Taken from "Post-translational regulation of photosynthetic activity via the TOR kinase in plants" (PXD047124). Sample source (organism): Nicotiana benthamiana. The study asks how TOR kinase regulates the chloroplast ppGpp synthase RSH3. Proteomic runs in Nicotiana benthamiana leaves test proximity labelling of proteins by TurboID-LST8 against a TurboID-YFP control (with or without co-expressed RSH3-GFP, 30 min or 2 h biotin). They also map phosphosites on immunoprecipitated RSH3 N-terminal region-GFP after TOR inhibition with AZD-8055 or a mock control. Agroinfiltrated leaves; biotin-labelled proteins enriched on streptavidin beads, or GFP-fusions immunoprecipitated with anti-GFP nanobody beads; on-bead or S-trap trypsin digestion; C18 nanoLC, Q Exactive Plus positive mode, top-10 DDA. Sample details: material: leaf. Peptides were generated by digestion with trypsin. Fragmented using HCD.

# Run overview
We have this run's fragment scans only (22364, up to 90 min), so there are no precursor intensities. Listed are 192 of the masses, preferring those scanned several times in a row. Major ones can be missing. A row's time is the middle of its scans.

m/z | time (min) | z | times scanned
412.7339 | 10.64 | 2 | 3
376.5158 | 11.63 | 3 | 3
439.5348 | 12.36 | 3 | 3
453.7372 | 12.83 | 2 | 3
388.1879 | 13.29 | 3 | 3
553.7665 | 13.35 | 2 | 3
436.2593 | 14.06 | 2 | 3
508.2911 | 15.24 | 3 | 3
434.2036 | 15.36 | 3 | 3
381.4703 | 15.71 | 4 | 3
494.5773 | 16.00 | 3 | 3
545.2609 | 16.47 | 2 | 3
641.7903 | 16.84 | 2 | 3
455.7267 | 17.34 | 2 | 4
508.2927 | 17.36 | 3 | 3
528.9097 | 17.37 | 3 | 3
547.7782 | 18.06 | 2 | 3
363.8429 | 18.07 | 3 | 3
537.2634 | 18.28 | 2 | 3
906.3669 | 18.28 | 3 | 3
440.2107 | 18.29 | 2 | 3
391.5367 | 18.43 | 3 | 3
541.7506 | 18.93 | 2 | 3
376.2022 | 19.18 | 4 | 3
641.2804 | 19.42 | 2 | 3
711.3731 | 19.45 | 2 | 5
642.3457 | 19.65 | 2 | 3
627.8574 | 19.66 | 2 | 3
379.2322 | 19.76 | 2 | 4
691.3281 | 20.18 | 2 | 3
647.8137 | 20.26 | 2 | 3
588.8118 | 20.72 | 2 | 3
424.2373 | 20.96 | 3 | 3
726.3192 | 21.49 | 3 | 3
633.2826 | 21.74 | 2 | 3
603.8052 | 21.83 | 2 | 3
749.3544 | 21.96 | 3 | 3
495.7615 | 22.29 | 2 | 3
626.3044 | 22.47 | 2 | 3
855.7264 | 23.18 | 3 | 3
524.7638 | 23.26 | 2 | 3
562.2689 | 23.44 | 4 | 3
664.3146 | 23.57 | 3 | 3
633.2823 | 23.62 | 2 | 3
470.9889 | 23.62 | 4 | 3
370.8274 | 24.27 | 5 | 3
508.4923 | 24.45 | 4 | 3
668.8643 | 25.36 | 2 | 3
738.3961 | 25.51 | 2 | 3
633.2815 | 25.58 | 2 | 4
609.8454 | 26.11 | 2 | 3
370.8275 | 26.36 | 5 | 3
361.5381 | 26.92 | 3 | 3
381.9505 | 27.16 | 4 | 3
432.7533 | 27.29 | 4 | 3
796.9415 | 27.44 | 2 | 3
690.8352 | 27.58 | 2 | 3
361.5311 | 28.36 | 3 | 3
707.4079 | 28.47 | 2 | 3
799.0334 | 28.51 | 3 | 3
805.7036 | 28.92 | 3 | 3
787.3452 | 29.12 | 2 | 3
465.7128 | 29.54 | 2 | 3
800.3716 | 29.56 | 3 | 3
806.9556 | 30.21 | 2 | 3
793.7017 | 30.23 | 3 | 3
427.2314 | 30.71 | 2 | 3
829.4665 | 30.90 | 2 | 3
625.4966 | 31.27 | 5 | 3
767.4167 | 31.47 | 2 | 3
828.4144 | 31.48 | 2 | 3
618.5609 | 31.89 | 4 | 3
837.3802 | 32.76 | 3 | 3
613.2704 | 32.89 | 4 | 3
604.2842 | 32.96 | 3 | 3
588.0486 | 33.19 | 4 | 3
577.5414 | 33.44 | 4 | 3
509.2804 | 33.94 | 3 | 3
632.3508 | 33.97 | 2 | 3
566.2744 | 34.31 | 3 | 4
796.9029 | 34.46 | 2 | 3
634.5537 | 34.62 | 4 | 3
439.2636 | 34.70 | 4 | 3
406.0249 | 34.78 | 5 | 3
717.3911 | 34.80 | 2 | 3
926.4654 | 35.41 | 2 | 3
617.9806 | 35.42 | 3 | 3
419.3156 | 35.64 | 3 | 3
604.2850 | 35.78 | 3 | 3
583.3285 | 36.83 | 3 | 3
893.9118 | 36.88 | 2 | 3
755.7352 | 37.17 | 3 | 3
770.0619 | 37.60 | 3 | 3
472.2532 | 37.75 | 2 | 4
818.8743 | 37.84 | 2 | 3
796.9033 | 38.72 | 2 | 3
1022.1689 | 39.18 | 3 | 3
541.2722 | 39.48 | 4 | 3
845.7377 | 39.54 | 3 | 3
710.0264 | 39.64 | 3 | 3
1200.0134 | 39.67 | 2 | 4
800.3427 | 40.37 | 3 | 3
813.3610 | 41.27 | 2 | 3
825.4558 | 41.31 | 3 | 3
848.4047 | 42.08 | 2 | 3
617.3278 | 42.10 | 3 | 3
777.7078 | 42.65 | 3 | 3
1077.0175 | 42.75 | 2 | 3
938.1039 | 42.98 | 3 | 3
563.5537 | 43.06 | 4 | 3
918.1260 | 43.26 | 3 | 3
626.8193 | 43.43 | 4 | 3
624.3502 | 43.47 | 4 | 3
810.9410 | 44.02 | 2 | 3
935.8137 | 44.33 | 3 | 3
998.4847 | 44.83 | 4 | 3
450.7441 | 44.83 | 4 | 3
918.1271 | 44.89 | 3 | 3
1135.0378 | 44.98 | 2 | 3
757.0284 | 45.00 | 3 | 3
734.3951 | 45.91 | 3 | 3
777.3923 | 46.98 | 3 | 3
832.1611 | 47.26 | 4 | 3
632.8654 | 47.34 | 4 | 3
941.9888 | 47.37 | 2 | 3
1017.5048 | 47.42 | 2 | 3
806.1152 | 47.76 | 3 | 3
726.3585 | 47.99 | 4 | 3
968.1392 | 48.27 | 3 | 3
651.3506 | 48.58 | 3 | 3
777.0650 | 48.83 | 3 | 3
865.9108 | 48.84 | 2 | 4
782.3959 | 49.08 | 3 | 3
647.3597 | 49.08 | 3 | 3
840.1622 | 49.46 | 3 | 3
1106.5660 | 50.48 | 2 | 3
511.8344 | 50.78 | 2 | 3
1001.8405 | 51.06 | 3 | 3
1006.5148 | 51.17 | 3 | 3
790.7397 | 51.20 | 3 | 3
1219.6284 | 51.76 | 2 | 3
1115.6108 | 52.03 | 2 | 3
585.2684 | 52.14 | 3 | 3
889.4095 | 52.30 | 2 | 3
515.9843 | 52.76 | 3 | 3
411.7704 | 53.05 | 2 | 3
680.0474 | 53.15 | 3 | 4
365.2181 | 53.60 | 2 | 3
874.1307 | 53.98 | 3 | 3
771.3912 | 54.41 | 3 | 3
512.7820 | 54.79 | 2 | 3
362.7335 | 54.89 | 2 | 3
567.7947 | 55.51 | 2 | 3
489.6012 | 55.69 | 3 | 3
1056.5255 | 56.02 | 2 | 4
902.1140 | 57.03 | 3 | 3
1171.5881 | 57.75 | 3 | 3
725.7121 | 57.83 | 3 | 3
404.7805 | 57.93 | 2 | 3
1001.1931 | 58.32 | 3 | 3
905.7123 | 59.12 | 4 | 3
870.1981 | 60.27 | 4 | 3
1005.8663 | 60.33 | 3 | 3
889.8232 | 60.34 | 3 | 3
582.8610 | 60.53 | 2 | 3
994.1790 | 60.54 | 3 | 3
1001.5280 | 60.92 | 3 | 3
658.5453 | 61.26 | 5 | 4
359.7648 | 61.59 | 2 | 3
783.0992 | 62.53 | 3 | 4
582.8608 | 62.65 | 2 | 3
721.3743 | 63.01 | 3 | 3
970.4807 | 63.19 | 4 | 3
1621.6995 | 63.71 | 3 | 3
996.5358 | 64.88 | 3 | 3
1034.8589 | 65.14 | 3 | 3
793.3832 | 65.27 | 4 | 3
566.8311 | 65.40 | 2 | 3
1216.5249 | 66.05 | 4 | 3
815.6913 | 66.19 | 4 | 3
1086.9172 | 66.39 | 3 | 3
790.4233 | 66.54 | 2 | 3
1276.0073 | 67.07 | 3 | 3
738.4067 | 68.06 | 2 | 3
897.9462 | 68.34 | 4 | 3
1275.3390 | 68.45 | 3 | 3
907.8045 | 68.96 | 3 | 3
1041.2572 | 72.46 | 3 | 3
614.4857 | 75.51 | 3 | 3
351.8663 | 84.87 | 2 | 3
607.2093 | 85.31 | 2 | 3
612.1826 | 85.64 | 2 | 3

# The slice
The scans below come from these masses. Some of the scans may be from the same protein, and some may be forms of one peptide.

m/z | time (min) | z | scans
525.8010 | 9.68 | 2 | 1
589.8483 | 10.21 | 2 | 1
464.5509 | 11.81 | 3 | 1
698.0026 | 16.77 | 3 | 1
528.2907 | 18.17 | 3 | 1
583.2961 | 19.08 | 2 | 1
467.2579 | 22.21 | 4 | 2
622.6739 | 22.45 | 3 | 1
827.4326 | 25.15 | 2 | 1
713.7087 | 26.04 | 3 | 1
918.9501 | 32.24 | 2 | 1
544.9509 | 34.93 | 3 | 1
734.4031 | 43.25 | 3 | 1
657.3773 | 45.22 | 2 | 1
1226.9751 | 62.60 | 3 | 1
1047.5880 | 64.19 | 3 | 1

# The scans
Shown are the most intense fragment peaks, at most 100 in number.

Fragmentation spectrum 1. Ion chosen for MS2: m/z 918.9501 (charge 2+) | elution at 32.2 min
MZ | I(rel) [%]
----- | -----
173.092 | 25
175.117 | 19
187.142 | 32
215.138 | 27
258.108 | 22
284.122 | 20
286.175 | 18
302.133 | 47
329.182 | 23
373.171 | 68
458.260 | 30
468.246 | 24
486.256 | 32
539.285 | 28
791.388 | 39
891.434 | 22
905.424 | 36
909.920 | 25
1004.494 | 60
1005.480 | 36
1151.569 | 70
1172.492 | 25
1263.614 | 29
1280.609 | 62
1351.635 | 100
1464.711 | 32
Best candidate: TAEALAEFVNSEGGTNVK (0.99)
Protein: protein disulfide-isomerase (LOC104210357, A0A1U7UN03, Nicotiana sylvestris)
Assigned peaks:
791.388	y8
905.424	y9
1004.494	y10
1151.569	y11
1280.609	y12
1351.635	y13
1464.711	y14
173.092	b2
302.133	b3
373.171	b4
486.256	b5
284.122	b3-18
468.246	b5-18
539.285	b6-18
458.260	a5

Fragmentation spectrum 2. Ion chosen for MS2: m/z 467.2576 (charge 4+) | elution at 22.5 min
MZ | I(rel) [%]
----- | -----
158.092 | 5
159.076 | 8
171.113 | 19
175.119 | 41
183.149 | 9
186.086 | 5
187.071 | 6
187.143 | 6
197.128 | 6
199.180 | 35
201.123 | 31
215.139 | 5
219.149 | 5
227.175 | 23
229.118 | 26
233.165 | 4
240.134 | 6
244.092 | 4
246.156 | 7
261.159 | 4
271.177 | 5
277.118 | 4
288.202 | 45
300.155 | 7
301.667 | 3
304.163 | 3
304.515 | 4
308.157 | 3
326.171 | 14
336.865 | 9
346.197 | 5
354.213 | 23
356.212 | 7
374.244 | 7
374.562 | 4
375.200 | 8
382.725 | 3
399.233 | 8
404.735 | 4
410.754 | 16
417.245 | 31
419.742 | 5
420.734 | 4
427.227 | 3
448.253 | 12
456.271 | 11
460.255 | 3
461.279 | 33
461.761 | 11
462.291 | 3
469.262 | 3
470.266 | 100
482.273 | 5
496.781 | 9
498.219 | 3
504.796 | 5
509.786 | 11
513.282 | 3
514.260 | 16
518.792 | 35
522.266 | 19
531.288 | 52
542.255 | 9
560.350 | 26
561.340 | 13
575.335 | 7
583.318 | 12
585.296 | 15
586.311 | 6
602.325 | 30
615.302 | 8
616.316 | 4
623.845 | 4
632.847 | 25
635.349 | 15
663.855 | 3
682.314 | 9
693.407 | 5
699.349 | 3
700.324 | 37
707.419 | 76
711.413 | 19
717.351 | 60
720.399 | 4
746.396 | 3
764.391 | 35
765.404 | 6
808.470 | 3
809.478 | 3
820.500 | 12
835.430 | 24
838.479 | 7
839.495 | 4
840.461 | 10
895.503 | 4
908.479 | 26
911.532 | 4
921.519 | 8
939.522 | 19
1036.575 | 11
Best candidate: VEKPRVETPIDANEIR (0.99)
Protein: Ribonuclease P protein subunit p25-like protein (LOC104221418, A0A1U7VSC2, Nicotiana sylvestris)
Assigned peaks:
175.119	y1
288.202	y2
417.245	y3
531.288	y4
602.325	y5
301.667	y5^2
717.351	y6
229.118	b2
838.479	b7
419.742	b7^2
939.522	b8
470.266	b8^2
1036.575	b9
518.792	b9^2
346.197	b9^3
575.335	b10^2
632.847	b11^2
158.092	y1-17
271.177	y2-17
399.233	y3-18
513.282	y4-18
514.260	y4-17
585.296	y5-17
700.324	y6-17
746.396	y13-18^2
921.519	b8-18
509.786	b9-18^2
623.845	b11-18^2
201.123	a2
911.532	a8
159.076	int. DA-28
186.086	int. AN
187.071	int. DA
244.092	int. NE
300.155	int. IDA
326.171	int. PID
482.273	int. PRVE
583.318	int. PRVET

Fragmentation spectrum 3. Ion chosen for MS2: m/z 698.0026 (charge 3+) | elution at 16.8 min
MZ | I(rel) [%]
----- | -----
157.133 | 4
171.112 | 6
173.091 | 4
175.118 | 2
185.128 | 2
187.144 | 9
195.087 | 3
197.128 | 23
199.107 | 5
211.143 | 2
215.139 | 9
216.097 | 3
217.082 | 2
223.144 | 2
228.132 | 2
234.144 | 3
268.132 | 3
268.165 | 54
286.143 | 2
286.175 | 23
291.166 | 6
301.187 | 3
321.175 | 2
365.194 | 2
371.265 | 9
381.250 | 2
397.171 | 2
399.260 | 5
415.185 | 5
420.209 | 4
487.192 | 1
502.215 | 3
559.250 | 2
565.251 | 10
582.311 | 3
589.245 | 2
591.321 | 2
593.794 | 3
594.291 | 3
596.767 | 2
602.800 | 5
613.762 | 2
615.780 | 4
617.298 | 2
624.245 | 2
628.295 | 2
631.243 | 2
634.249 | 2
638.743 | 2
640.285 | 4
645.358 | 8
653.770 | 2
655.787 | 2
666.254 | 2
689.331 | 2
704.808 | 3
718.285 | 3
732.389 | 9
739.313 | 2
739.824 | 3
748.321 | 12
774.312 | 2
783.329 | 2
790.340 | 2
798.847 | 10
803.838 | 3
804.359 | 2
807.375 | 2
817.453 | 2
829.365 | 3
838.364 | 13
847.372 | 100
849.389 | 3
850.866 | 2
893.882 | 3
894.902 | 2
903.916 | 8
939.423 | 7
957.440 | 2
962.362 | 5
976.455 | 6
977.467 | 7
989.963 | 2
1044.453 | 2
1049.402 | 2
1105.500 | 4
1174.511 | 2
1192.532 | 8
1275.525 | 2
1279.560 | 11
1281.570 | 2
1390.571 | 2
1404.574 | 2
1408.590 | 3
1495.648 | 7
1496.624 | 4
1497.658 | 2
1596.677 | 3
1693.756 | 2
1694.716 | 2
Best candidate: LTALPTSESSEEDSPKEGSK (0.99)
Protein: Uncharacterized protein LOC104229142 (LOC104229142, A0A1U7X0P0, Nicotiana sylvestris)
Assigned peaks:
234.144	y2
291.166	y3
420.209	y4
645.358	y6
732.389	y7
976.455	y9
1105.500	y10
1192.532	y11
596.767	y11^2
1279.560	y12
640.285	y12^2
1408.590	y13
704.808	y13^2
1495.648	y14
748.321	y14^2
1596.677	y15
798.847	y15^2
1693.756	y16
847.372	y16^2
903.916	y17^2
939.423	y18^2
989.963	y19^2
215.139	b2
286.175	b3
399.260	b4
1174.511	y11-18
739.313	y14-18^2
790.340	y15-17^2
838.364	y16-18^2
894.902	y17-18^2
197.128	b2-18
268.165	b3-18
381.250	b4-18
187.144	a2
371.265	a4
157.133	int. AL-28
171.112	int. PT-28
173.091	int. TA
185.128	int. AL
199.107	int. PT
211.143	int. LP
217.082	int. SE
502.215	int. PTSES
589.245	int. PTSESS
977.467	y9 isotope

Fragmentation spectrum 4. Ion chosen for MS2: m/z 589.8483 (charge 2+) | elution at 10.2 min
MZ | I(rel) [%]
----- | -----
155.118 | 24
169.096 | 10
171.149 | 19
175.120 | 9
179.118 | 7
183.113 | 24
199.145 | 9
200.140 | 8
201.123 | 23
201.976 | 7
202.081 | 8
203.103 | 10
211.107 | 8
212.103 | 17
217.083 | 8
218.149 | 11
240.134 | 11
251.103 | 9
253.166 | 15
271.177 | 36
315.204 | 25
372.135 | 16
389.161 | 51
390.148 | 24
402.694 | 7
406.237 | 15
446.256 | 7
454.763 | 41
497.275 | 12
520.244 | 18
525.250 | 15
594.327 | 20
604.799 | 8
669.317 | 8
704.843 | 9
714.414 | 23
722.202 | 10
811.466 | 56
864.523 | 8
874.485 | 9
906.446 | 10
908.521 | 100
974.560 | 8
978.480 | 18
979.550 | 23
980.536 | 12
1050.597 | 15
Best candidate: KAAPPPSSKPAK (0.99)
Protein: 40S ribosomal protein S25 (LOC104212185, A0A1U7UZX1, Nicotiana sylvestris)
Assigned peaks:
218.149	y2
315.204	y3
714.414	y7
811.466	y8
406.237	y8^2
908.521	y9
454.763	y9^2
979.550	y10
1050.597	y11
200.140	b2
271.177	b3
201.123	y2-17
183.113	b2-17
253.166	b3-18
169.096	int. AP
240.134	int. AAP
497.275	int. PPSSK
594.327	int. PPPSSK

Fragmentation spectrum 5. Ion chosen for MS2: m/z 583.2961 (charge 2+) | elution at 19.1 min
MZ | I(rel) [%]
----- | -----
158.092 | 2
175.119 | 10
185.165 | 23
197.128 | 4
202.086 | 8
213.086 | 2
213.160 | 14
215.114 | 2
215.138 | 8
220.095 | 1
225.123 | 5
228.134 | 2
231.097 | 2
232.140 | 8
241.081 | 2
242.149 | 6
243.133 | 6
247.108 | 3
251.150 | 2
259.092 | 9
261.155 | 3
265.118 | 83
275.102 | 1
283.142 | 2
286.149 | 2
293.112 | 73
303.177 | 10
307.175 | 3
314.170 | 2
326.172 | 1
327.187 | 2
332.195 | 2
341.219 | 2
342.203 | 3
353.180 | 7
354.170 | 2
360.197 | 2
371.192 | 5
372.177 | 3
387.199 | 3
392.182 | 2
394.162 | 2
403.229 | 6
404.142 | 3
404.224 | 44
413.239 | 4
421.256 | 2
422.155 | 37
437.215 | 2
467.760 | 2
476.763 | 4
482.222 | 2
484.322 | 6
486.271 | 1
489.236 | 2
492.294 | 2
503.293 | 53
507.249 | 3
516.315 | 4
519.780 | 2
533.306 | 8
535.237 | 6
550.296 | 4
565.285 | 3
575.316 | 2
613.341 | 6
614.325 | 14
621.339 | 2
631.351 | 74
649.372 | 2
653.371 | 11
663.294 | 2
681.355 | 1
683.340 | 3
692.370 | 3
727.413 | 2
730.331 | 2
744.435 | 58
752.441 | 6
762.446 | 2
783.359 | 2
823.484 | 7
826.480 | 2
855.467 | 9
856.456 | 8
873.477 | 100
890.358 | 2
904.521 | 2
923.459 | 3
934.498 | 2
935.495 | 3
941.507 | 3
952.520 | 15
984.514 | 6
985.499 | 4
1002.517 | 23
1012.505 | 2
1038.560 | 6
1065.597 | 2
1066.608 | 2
Best candidate: YEELQVTAGR (0.99)
Protein: Keratin, type II cytoskeletal 6A (KRT6A, P02538, Homo sapiens) (or a close relative), a common contaminant
Assigned peaks:
175.119	y1
232.140	y2
303.177	y3
404.224	y4
503.293	y5
631.351	y6
744.435	y7
873.477	y8
1002.517	y9
293.112	b2
422.155	b3
535.237	b4
663.294	b5
158.092	y1-17
215.114	y2-17
286.149	y3-17
387.199	y4-17
486.271	y5-17
613.341	y6-18
614.325	y6-17
307.175	y6-18^2
727.413	y7-17
855.467	y8-18
856.456	y8-17
984.514	y9-18
985.499	y9-17
275.102	b2-18
404.142	b3-18
265.118	a2
394.162	a3
215.138	int. EL-28
225.123	int. EL-18
228.134	int. QV
231.097	int. EE-28
241.081	int. EE-18
242.149	int. LQ
243.133	int. EL
259.092	int. EE
341.219	int. LQV
353.180	int. ELQ-18
371.192	int. ELQ
372.177	int. EEL
Probable second peptide in the scan: VLEAVHIAANK, 2+, precursor 582.84. Ions: b2 213.160, y2 261.155, y3 332.195, b3 342.203, y4 403.229, b4 413.239, y5 516.315, y6 653.371, y7 752.441, b7 762.446, b9 904.521, y9 952.520, y10 1065.597

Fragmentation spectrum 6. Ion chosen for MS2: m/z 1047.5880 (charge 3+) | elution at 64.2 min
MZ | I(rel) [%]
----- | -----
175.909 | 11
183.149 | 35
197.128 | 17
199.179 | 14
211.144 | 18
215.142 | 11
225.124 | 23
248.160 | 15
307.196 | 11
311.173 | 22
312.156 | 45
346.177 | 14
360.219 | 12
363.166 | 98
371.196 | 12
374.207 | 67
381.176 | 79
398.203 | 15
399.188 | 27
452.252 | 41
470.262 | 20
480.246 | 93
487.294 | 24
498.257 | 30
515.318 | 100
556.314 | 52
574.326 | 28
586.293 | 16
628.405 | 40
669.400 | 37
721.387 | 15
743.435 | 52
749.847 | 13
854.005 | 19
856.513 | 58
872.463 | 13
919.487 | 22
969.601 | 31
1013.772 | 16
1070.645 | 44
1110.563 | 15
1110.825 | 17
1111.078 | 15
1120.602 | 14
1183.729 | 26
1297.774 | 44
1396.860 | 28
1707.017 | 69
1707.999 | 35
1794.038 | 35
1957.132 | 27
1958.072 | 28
Best candidate: [Gln->pyro-Glu]-QISSVPIYLSIYSPNVVNLTLIDLPGLTK (0.99)
Protein: Dynamin-related protein 5A (LOC104214162, A0A1U7V1G4, Nicotiana sylvestris)
Assigned peaks:
248.160	y2
515.318	y5
628.405	y6
743.435	y7
856.513	y8
969.601	y9
1070.645	y10
1183.729	y11
1297.774	y12
1707.017	y16
854.005	y16^2
1794.038	y17
225.124	b2
312.156	b3
399.188	b4
498.257	b5
381.176	b4-18
480.246	b5-18
197.128	a2
371.196	a4
470.262	a5
183.149	int. PI-28
211.144	int. PI
311.173	int. PNV
374.207	int. PIY
398.203	int. SPNV
487.294	int. PIYL
574.326	int. PIYLS

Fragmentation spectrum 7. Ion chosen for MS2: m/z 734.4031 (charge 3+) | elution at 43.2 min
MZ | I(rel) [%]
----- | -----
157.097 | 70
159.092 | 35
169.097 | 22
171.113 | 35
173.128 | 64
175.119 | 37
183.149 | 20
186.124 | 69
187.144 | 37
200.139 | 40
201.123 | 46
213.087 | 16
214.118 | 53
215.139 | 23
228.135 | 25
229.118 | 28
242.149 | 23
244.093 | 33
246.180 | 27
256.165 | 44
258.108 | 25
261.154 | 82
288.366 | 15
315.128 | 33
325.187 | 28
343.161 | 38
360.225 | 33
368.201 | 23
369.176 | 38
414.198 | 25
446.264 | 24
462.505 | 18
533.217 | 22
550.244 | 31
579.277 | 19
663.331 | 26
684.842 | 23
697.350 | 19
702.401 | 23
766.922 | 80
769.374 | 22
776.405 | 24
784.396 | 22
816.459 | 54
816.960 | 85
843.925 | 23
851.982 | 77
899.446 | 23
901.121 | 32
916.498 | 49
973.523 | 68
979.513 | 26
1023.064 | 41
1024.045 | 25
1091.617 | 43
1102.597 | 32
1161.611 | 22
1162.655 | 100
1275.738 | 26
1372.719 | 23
Best candidate: GVVNEAVEQIAYADRIIVNK (0.99)
Protein: COBW domain-containing protein 1-like (LOC104239816, A0A1U7XPN0, Nicotiana sylvestris)
Assigned peaks:
261.154	y2
360.225	y3
1091.617	y9
1162.655	y10
1275.738	y11
702.401	y12^2
766.922	y13^2
816.459	y14^2
851.982	y15^2
916.498	y16^2
973.523	y17^2
1023.064	y18^2
157.097	b2
256.165	b3
315.128	int. NEA
343.161	int. VNE
414.198	int. VNEA
816.960	y14^2 isotope

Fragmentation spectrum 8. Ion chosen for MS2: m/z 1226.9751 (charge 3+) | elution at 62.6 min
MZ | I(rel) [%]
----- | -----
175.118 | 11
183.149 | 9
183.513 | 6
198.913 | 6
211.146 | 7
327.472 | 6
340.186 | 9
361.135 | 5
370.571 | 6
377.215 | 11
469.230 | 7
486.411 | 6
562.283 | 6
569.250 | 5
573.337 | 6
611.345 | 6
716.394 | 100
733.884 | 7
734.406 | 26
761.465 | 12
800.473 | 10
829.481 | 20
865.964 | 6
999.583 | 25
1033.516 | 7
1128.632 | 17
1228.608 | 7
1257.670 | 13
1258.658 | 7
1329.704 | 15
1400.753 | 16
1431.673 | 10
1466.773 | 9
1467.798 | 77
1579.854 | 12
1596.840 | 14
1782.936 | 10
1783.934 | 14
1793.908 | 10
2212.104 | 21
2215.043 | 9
Best candidate: IVGLHQITSITSTDITDTWEPLEEGLLPLETTR (0.90)
Protein: Ribonuclease P protein subunit p25-like protein (LOC104221418, A0A1U7VSC2, Nicotiana sylvestris)
Assigned peaks:
175.118	y1
377.215	y3
716.394	y6
829.481	y7
999.583	y9
1128.632	y10
1257.670	y11
1467.798	y13
734.406	y13^2
1596.840	y14
1782.936	y15
761.465	b7
1466.773	b14
733.884	b14^2
1579.854	b15
2212.104	b20
573.337	b11-18^2
1033.516	b19-17^2
183.149	int. PL-28
211.146	int. PL
340.186	int. EPL
469.230	int. EPLE
1783.934	y15 isotope

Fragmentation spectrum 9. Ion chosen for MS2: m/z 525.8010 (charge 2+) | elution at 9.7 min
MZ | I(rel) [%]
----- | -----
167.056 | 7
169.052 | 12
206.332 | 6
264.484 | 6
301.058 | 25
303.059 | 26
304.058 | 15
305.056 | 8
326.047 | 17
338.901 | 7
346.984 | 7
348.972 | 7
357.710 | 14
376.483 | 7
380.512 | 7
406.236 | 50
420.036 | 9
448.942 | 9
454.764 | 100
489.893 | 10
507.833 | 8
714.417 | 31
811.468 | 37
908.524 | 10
Compared with scan 4, this peptide measures about 128.09 Da lighter. Recurring here: that scan's y7, y8, y8^2, y9 and y9^2.
Best candidate: AAPPPSSKPAK (0.90)
Protein: 40S ribosomal protein S25 (LOC104212185, A0A1U7UZX1, Nicotiana sylvestris)
Assigned peaks:
714.417	y7
357.710	y7^2
811.468	y8
406.236	y8^2
908.524	y9
454.764	y9^2

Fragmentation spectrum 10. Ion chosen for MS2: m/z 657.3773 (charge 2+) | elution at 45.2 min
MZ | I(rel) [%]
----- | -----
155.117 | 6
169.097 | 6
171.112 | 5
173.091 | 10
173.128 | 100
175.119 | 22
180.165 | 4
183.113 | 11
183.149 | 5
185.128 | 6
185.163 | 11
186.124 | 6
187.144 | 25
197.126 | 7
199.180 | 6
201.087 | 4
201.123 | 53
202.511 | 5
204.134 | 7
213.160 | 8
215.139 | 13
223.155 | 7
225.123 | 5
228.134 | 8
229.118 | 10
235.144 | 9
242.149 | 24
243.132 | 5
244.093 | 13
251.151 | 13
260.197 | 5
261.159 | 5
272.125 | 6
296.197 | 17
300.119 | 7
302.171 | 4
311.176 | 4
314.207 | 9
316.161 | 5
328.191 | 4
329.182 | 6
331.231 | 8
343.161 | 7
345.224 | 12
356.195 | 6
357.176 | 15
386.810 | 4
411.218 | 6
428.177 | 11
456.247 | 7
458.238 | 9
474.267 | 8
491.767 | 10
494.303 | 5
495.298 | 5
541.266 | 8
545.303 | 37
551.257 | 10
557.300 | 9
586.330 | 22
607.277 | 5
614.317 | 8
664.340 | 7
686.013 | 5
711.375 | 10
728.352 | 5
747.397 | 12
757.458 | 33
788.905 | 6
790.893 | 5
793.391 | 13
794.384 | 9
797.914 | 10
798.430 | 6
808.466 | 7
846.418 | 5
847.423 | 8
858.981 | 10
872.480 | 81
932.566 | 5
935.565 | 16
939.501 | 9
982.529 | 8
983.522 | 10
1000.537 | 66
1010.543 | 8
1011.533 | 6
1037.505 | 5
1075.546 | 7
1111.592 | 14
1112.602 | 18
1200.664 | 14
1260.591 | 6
Best candidate: LSIQDVIAEAVR (0.99)
Protein: Protein EXORDIUM-like 5 (LOC104232757, A0A1U7WWN0, Nicotiana sylvestris)
Assigned peaks:
175.119	y1
345.224	y3
474.267	y4
545.303	y5
757.458	y7
872.480	y8
1000.537	y9
1200.664	y11
201.123	b2
314.207	b3
982.529	y9-18
983.522	y9-17
491.767	y9-18^2
183.113	b2-18
296.197	b3-18
173.128	a2
171.112	int. AV
173.091	int. AE-28
185.128	int. IA
185.163	int. VI-28
201.087	int. AE
213.160	int. VI
242.149	int. IQ
244.093	int. QD
272.125	int. AEA
329.182	int. SIQ
343.161	int. QDV
357.176	int. IQD
456.247	int. IQDV

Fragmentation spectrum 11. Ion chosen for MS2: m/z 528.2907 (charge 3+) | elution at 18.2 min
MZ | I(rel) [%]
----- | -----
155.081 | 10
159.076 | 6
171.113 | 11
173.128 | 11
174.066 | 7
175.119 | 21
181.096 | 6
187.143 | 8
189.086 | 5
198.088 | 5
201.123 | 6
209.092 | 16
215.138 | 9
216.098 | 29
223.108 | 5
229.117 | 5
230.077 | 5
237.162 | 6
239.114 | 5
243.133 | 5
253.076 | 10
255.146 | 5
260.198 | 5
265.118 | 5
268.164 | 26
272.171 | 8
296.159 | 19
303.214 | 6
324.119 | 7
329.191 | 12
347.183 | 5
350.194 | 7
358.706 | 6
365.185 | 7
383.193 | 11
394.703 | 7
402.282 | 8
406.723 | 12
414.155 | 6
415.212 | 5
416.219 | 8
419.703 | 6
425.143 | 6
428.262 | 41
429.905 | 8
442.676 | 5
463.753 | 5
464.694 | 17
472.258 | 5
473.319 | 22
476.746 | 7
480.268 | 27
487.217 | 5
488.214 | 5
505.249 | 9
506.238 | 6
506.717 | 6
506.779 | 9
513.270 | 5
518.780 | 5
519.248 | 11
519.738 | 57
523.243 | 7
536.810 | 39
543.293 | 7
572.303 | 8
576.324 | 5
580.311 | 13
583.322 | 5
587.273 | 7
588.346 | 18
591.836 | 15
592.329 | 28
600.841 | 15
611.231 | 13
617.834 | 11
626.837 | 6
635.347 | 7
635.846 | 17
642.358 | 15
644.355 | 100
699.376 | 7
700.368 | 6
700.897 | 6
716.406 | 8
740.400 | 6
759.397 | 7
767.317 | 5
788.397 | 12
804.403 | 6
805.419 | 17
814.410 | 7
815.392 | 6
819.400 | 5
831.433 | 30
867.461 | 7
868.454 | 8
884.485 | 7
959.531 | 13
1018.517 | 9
Best candidate: no confident match

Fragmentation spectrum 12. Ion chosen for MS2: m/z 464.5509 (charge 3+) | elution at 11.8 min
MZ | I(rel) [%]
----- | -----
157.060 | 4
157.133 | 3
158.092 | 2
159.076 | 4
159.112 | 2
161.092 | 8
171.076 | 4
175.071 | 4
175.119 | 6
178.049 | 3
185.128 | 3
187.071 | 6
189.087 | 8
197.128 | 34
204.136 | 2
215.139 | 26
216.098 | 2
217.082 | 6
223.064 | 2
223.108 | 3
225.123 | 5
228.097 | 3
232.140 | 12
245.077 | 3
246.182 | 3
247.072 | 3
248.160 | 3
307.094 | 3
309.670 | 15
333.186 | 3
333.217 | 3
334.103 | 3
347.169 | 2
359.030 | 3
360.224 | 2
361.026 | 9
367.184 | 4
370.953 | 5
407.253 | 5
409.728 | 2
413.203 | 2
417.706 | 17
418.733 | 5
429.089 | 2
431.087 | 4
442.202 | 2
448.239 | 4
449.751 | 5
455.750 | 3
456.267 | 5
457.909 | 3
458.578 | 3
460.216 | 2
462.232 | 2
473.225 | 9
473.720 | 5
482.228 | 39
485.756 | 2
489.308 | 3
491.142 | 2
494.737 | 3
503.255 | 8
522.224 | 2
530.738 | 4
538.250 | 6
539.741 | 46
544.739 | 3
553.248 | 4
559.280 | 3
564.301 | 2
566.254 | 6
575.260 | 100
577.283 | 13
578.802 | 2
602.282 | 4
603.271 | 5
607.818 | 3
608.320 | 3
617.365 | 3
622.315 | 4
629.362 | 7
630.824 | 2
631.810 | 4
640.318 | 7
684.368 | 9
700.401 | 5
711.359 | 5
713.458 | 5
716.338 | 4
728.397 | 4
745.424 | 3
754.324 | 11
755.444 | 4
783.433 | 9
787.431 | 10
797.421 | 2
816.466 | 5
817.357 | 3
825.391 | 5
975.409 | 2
Best candidate: EIADETDRETGR (0.99)
Protein: Dynamin-related protein 5A (LOC104214162, A0A1U7V1G4, Nicotiana sylvestris)
Assigned peaks:
175.119	y1
232.140	y2
333.186	y3
462.232	y4
309.670	y5^2
367.184	y6^2
417.706	y7^2
482.228	y8^2
539.741	y9^2
575.260	y10^2
158.092	y1-17
223.108	y4-17^2
716.338	y6-17
473.225	y8-18^2
473.720	y8-17^2
530.738	y9-18^2
566.254	y10-18^2
225.123	b2-18
215.139	a2
157.133	int. IA-28
159.076	int. TG
185.128	int. IA
187.071	int. AD
189.087	int. TD-28
217.082	int. TD
245.077	int. DE

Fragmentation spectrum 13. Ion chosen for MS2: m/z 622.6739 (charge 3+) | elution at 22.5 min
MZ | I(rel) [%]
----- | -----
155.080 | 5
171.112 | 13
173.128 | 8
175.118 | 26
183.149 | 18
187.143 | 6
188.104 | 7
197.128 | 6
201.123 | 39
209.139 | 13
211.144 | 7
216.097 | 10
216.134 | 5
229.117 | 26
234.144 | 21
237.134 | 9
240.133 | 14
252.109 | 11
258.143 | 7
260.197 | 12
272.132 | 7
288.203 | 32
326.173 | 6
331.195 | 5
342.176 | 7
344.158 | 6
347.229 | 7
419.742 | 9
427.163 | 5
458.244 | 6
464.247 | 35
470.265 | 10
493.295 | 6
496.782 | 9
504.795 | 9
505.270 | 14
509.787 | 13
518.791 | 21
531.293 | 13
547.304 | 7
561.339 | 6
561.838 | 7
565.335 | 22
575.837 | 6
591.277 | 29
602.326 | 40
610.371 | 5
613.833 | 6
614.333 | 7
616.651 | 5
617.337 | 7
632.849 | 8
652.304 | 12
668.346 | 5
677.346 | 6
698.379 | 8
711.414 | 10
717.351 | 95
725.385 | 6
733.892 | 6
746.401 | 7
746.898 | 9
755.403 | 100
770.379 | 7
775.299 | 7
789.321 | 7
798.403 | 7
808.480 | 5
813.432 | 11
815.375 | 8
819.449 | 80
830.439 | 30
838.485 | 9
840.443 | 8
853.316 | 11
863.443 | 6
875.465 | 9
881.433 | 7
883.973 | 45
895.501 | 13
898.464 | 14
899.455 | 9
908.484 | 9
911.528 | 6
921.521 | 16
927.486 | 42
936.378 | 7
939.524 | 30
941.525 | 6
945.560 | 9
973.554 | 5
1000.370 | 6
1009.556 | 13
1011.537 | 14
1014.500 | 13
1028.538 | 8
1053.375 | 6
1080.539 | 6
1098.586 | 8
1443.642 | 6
Same neutral mass as scan 2, in a different charge state and at about the same time. Shared peaks include scan 2's b8^2, b9^2, b11^2, y1, y2, y4, y5 and y6.
Best candidate: VEKPRVETPIDANEIR (0.99)
Protein: Ribonuclease P protein subunit p25-like protein (LOC104221418, A0A1U7VSC2, Nicotiana sylvestris)
Assigned peaks:
175.118	y1
288.203	y2
531.293	y4
602.326	y5
717.351	y6
830.439	y7
927.486	y8
464.247	y8^2
1028.538	y9
755.403	y13^2
819.449	y14^2
883.973	y15^2
229.117	b2
610.371	b5
838.485	b7
419.742	b7^2
939.524	b8
470.265	b8^2
518.791	b9^2
632.849	b11^2
725.385	b13^2
746.401	y13-18^2
746.898	y13-17^2
875.465	y15-17^2
921.521	b8-18
509.787	b9-18^2
201.123	a2
911.528	a8
183.149	int. PI-28
211.144	int. PI
240.133	int. EK-18
258.143	int. EK
326.173	int. PID

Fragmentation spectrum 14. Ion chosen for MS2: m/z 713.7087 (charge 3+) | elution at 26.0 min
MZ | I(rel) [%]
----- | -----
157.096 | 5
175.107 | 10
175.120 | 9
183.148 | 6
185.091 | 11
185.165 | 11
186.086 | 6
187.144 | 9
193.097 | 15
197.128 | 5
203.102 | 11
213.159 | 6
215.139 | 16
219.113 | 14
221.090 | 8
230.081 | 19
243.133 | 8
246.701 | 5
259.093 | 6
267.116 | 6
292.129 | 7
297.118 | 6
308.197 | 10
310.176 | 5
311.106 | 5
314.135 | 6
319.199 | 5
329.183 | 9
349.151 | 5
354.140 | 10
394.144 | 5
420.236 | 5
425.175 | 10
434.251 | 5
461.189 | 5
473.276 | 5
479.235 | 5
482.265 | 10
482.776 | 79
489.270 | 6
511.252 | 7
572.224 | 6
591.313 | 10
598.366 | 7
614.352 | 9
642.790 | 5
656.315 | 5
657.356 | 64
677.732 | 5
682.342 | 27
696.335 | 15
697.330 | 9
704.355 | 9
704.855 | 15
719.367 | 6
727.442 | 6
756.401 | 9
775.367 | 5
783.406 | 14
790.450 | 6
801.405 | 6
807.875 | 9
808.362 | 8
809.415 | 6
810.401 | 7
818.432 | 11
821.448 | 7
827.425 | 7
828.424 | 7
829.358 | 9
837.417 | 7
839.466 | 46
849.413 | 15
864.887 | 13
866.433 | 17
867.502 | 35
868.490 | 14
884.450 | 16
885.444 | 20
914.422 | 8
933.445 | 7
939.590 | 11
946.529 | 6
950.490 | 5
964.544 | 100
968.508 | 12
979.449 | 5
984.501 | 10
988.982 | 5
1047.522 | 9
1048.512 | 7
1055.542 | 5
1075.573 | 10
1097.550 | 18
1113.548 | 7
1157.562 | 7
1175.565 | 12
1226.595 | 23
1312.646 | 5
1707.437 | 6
Best candidate: ELDKNNIGYQPPIPADQVK (0.90)
Protein: Ribonuclease P protein subunit p25-like protein (LOC104221418, A0A1U7VSC2, Nicotiana sylvestris)
Assigned peaks:
489.270	y4
657.356	y6
329.183	y6^2
867.502	y8
434.251	y8^2
964.544	y9
482.776	y9^2
243.133	b2
827.425	b7
884.450	b8
1047.522	b9
1175.565	b10
946.529	y9-18
1075.573	y10-17
818.432	y15-18^2
696.335	b6-18
809.415	b7-18
810.401	b7-17
866.433	b8-18
1157.562	b10-18
215.139	a2
308.197	int. PPI
349.151	int. GYQ
511.252	int. PADQV
591.313	int. PPIPAD
828.424	b7 isotope

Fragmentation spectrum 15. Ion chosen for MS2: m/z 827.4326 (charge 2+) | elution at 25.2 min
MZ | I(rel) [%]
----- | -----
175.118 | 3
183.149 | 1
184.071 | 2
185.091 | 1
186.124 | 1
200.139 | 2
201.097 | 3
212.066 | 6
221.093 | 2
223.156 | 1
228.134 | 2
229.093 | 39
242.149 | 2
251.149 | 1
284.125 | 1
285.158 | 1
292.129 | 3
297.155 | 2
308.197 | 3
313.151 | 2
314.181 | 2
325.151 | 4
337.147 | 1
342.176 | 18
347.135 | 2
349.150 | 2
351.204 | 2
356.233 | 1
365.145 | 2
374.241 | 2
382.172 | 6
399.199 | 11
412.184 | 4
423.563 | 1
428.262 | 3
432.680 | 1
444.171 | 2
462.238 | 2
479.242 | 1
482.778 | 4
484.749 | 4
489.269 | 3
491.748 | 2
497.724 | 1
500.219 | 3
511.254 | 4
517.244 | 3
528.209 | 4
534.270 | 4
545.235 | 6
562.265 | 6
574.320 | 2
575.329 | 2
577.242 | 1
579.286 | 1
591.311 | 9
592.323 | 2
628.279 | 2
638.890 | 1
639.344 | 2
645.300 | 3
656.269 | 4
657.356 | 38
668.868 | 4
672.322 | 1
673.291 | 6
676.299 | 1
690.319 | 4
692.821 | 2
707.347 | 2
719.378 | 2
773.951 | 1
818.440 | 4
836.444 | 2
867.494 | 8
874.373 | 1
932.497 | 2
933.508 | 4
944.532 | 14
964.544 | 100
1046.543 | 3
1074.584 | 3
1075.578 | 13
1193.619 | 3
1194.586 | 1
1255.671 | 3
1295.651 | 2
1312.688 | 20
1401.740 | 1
Relative to scan 14, this peptide measures about 485.25 Da lighter. Recurring here: scan 14's y4, y6, y8, y9 and y9^2. Shifted by that mass: that scan's b7 to 342.176 (b3 here), b8 to 399.199 (b4 here), b9 to 562.265 (b5 here), b10 to 690.319 (b6 here).
Best candidate: NNIGYQPPIPADQVK (0.99)
Protein: Ribonuclease P protein subunit p25-like protein (LOC104221418, A0A1U7VSC2, Nicotiana sylvestris)
Assigned peaks:
374.241	y3
489.269	y4
657.356	y6
867.494	y8
964.544	y9
482.778	y9^2
1255.671	y11
1312.688	y12
229.093	b2
342.176	b3
399.199	b4
562.265	b5
690.319	b6
639.344	y6-18
1074.584	y10-18
1075.578	y10-17
1295.651	y12-17
212.066	b2-17
325.151	b3-17
382.172	b4-17
545.235	b5-17
672.322	b6-18
673.291	b6-17
201.097	a2
314.181	a3
534.270	a5
818.440	precursor-18^2
200.139	int. NI-28
221.093	int. GY
228.134	int. NI
284.125	int. PAD
285.158	int. NIG
292.129	int. YQ
308.197	int. PPI
349.150	int. GYQ
412.184	int. PADQ
462.238	int. IGYQ
511.254	int. PADQV
591.311	int. PPIPAD

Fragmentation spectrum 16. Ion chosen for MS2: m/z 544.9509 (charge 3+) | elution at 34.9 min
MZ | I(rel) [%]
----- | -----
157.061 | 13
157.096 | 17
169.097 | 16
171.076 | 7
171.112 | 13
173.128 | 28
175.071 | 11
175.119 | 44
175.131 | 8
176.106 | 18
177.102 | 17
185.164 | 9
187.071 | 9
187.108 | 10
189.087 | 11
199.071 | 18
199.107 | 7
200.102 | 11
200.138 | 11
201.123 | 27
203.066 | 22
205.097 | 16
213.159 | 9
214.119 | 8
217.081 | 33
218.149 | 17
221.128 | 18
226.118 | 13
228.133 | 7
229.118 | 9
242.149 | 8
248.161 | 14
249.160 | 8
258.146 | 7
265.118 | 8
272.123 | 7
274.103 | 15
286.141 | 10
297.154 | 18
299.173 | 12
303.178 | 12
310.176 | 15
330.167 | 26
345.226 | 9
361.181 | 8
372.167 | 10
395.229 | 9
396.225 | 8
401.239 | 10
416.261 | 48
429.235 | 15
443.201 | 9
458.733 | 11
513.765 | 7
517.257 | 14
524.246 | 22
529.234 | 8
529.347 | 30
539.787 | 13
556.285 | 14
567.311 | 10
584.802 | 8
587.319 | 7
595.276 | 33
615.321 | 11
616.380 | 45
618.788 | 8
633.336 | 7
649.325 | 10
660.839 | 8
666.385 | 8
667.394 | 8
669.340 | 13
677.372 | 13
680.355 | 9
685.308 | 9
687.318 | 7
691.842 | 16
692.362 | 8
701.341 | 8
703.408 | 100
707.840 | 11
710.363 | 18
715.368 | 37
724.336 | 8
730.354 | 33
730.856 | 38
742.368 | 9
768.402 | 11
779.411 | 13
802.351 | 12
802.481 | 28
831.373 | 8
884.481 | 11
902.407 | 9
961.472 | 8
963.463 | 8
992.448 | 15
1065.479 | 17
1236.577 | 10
Best candidate: TDLVGESEVSSLIQR (0.99)
Protein: COBW domain-containing protein 1-like (LOC104239816, A0A1U7XPN0, Nicotiana sylvestris)
Assigned peaks:
175.119	y1
303.178	y2
416.261	y3
529.347	y4
616.380	y5
703.408	y6
802.481	y7
217.081	b2
330.167	b3
429.235	b4
831.373	b8
199.071	b2-18
189.087	a2
401.239	a4
274.103	int. GES
286.141	int. VGE

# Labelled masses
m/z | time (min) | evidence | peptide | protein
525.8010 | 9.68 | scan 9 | AAPPPSSKPAK | 40S ribosomal protein S25 (A0A1U7UZX1)
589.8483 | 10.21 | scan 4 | KAAPPPSSKPAK | 40S ribosomal protein S25 (A0A1U7UZX1)
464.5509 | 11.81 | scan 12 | EIADETDRETGR | Dynamin-related protein 5A (A0A1U7V1G4)
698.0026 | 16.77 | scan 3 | LTALPTSESSEEDSPKEGSK | Uncharacterized protein LOC104229142 (A0A1U7X0P0)
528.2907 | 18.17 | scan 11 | no label | -
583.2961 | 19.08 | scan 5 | YEELQVTAGR | KRT6A of Homo sapiens (or a close relative), a contaminant
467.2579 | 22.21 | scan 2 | VEKPRVETPIDANEIR | Ribonuclease P protein subunit p25-like protein (A0A1U7VSC2)
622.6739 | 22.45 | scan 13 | VEKPRVETPIDANEIR | Ribonuclease P protein subunit p25-like protein (A0A1U7VSC2)
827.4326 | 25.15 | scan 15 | NNIGYQPPIPADQVK | Ribonuclease P protein subunit p25-like protein (A0A1U7VSC2)
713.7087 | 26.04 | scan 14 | ELDKNNIGYQPPIPADQVK | Ribonuclease P protein subunit p25-like protein (A0A1U7VSC2)
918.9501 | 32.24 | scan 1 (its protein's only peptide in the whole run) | TAEALAEFVNSEGGTNVK | protein disulfide-isomerase (A0A1U7UN03) (rests on one peptide)
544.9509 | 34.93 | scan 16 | TDLVGESEVSSLIQR | COBW domain-containing protein 1-like (A0A1U7XPN0)
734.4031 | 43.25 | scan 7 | GVVNEAVEQIAYADRIIVNK | COBW domain-containing protein 1-like (A0A1U7XPN0)
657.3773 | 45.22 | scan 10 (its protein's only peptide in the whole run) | LSIQDVIAEAVR | Protein EXORDIUM-like 5 (A0A1U7WWN0) (rests on one peptide)
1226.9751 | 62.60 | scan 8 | IVGLHQITSITSTDITDTWEPLEEGLLPLETTR | Ribonuclease P protein subunit p25-like protein (A0A1U7VSC2)
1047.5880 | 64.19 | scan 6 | [Gln->pyro-Glu]-QISSVPIYLSIYSPNVVNLTLIDLPGLTK | Dynamin-related protein 5A (A0A1U7V1G4)

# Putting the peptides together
- Scans 2, 8, 13, 14 and 15: 4 peptides of Ribonuclease P protein subunit p25-like protein (LOC104221418, A0A1U7VSC2, Nicotiana sylvestris). These scans cover residues 7-22, 71-103 and 116-134 of its 254 residues.
- Scans 4 and 9: 2 peptides of 40S ribosomal protein S25 (LOC104212185, A0A1U7UZX1, Nicotiana sylvestris). These scans cover residues 5-16 of its 107 residues.
- Scans 6 and 12: 2 peptides of Dynamin-related protein 5A (LOC104214162, A0A1U7V1G4, Nicotiana sylvestris). These scans cover residues 105-116 and 119-147 of its 609 residues.
- Scans 7 and 16: 2 peptides of COBW domain-containing protein 1-like (LOC104239816, A0A1U7XPN0, Nicotiana sylvestris). These scans cover residues 239-273 of its 457 residues.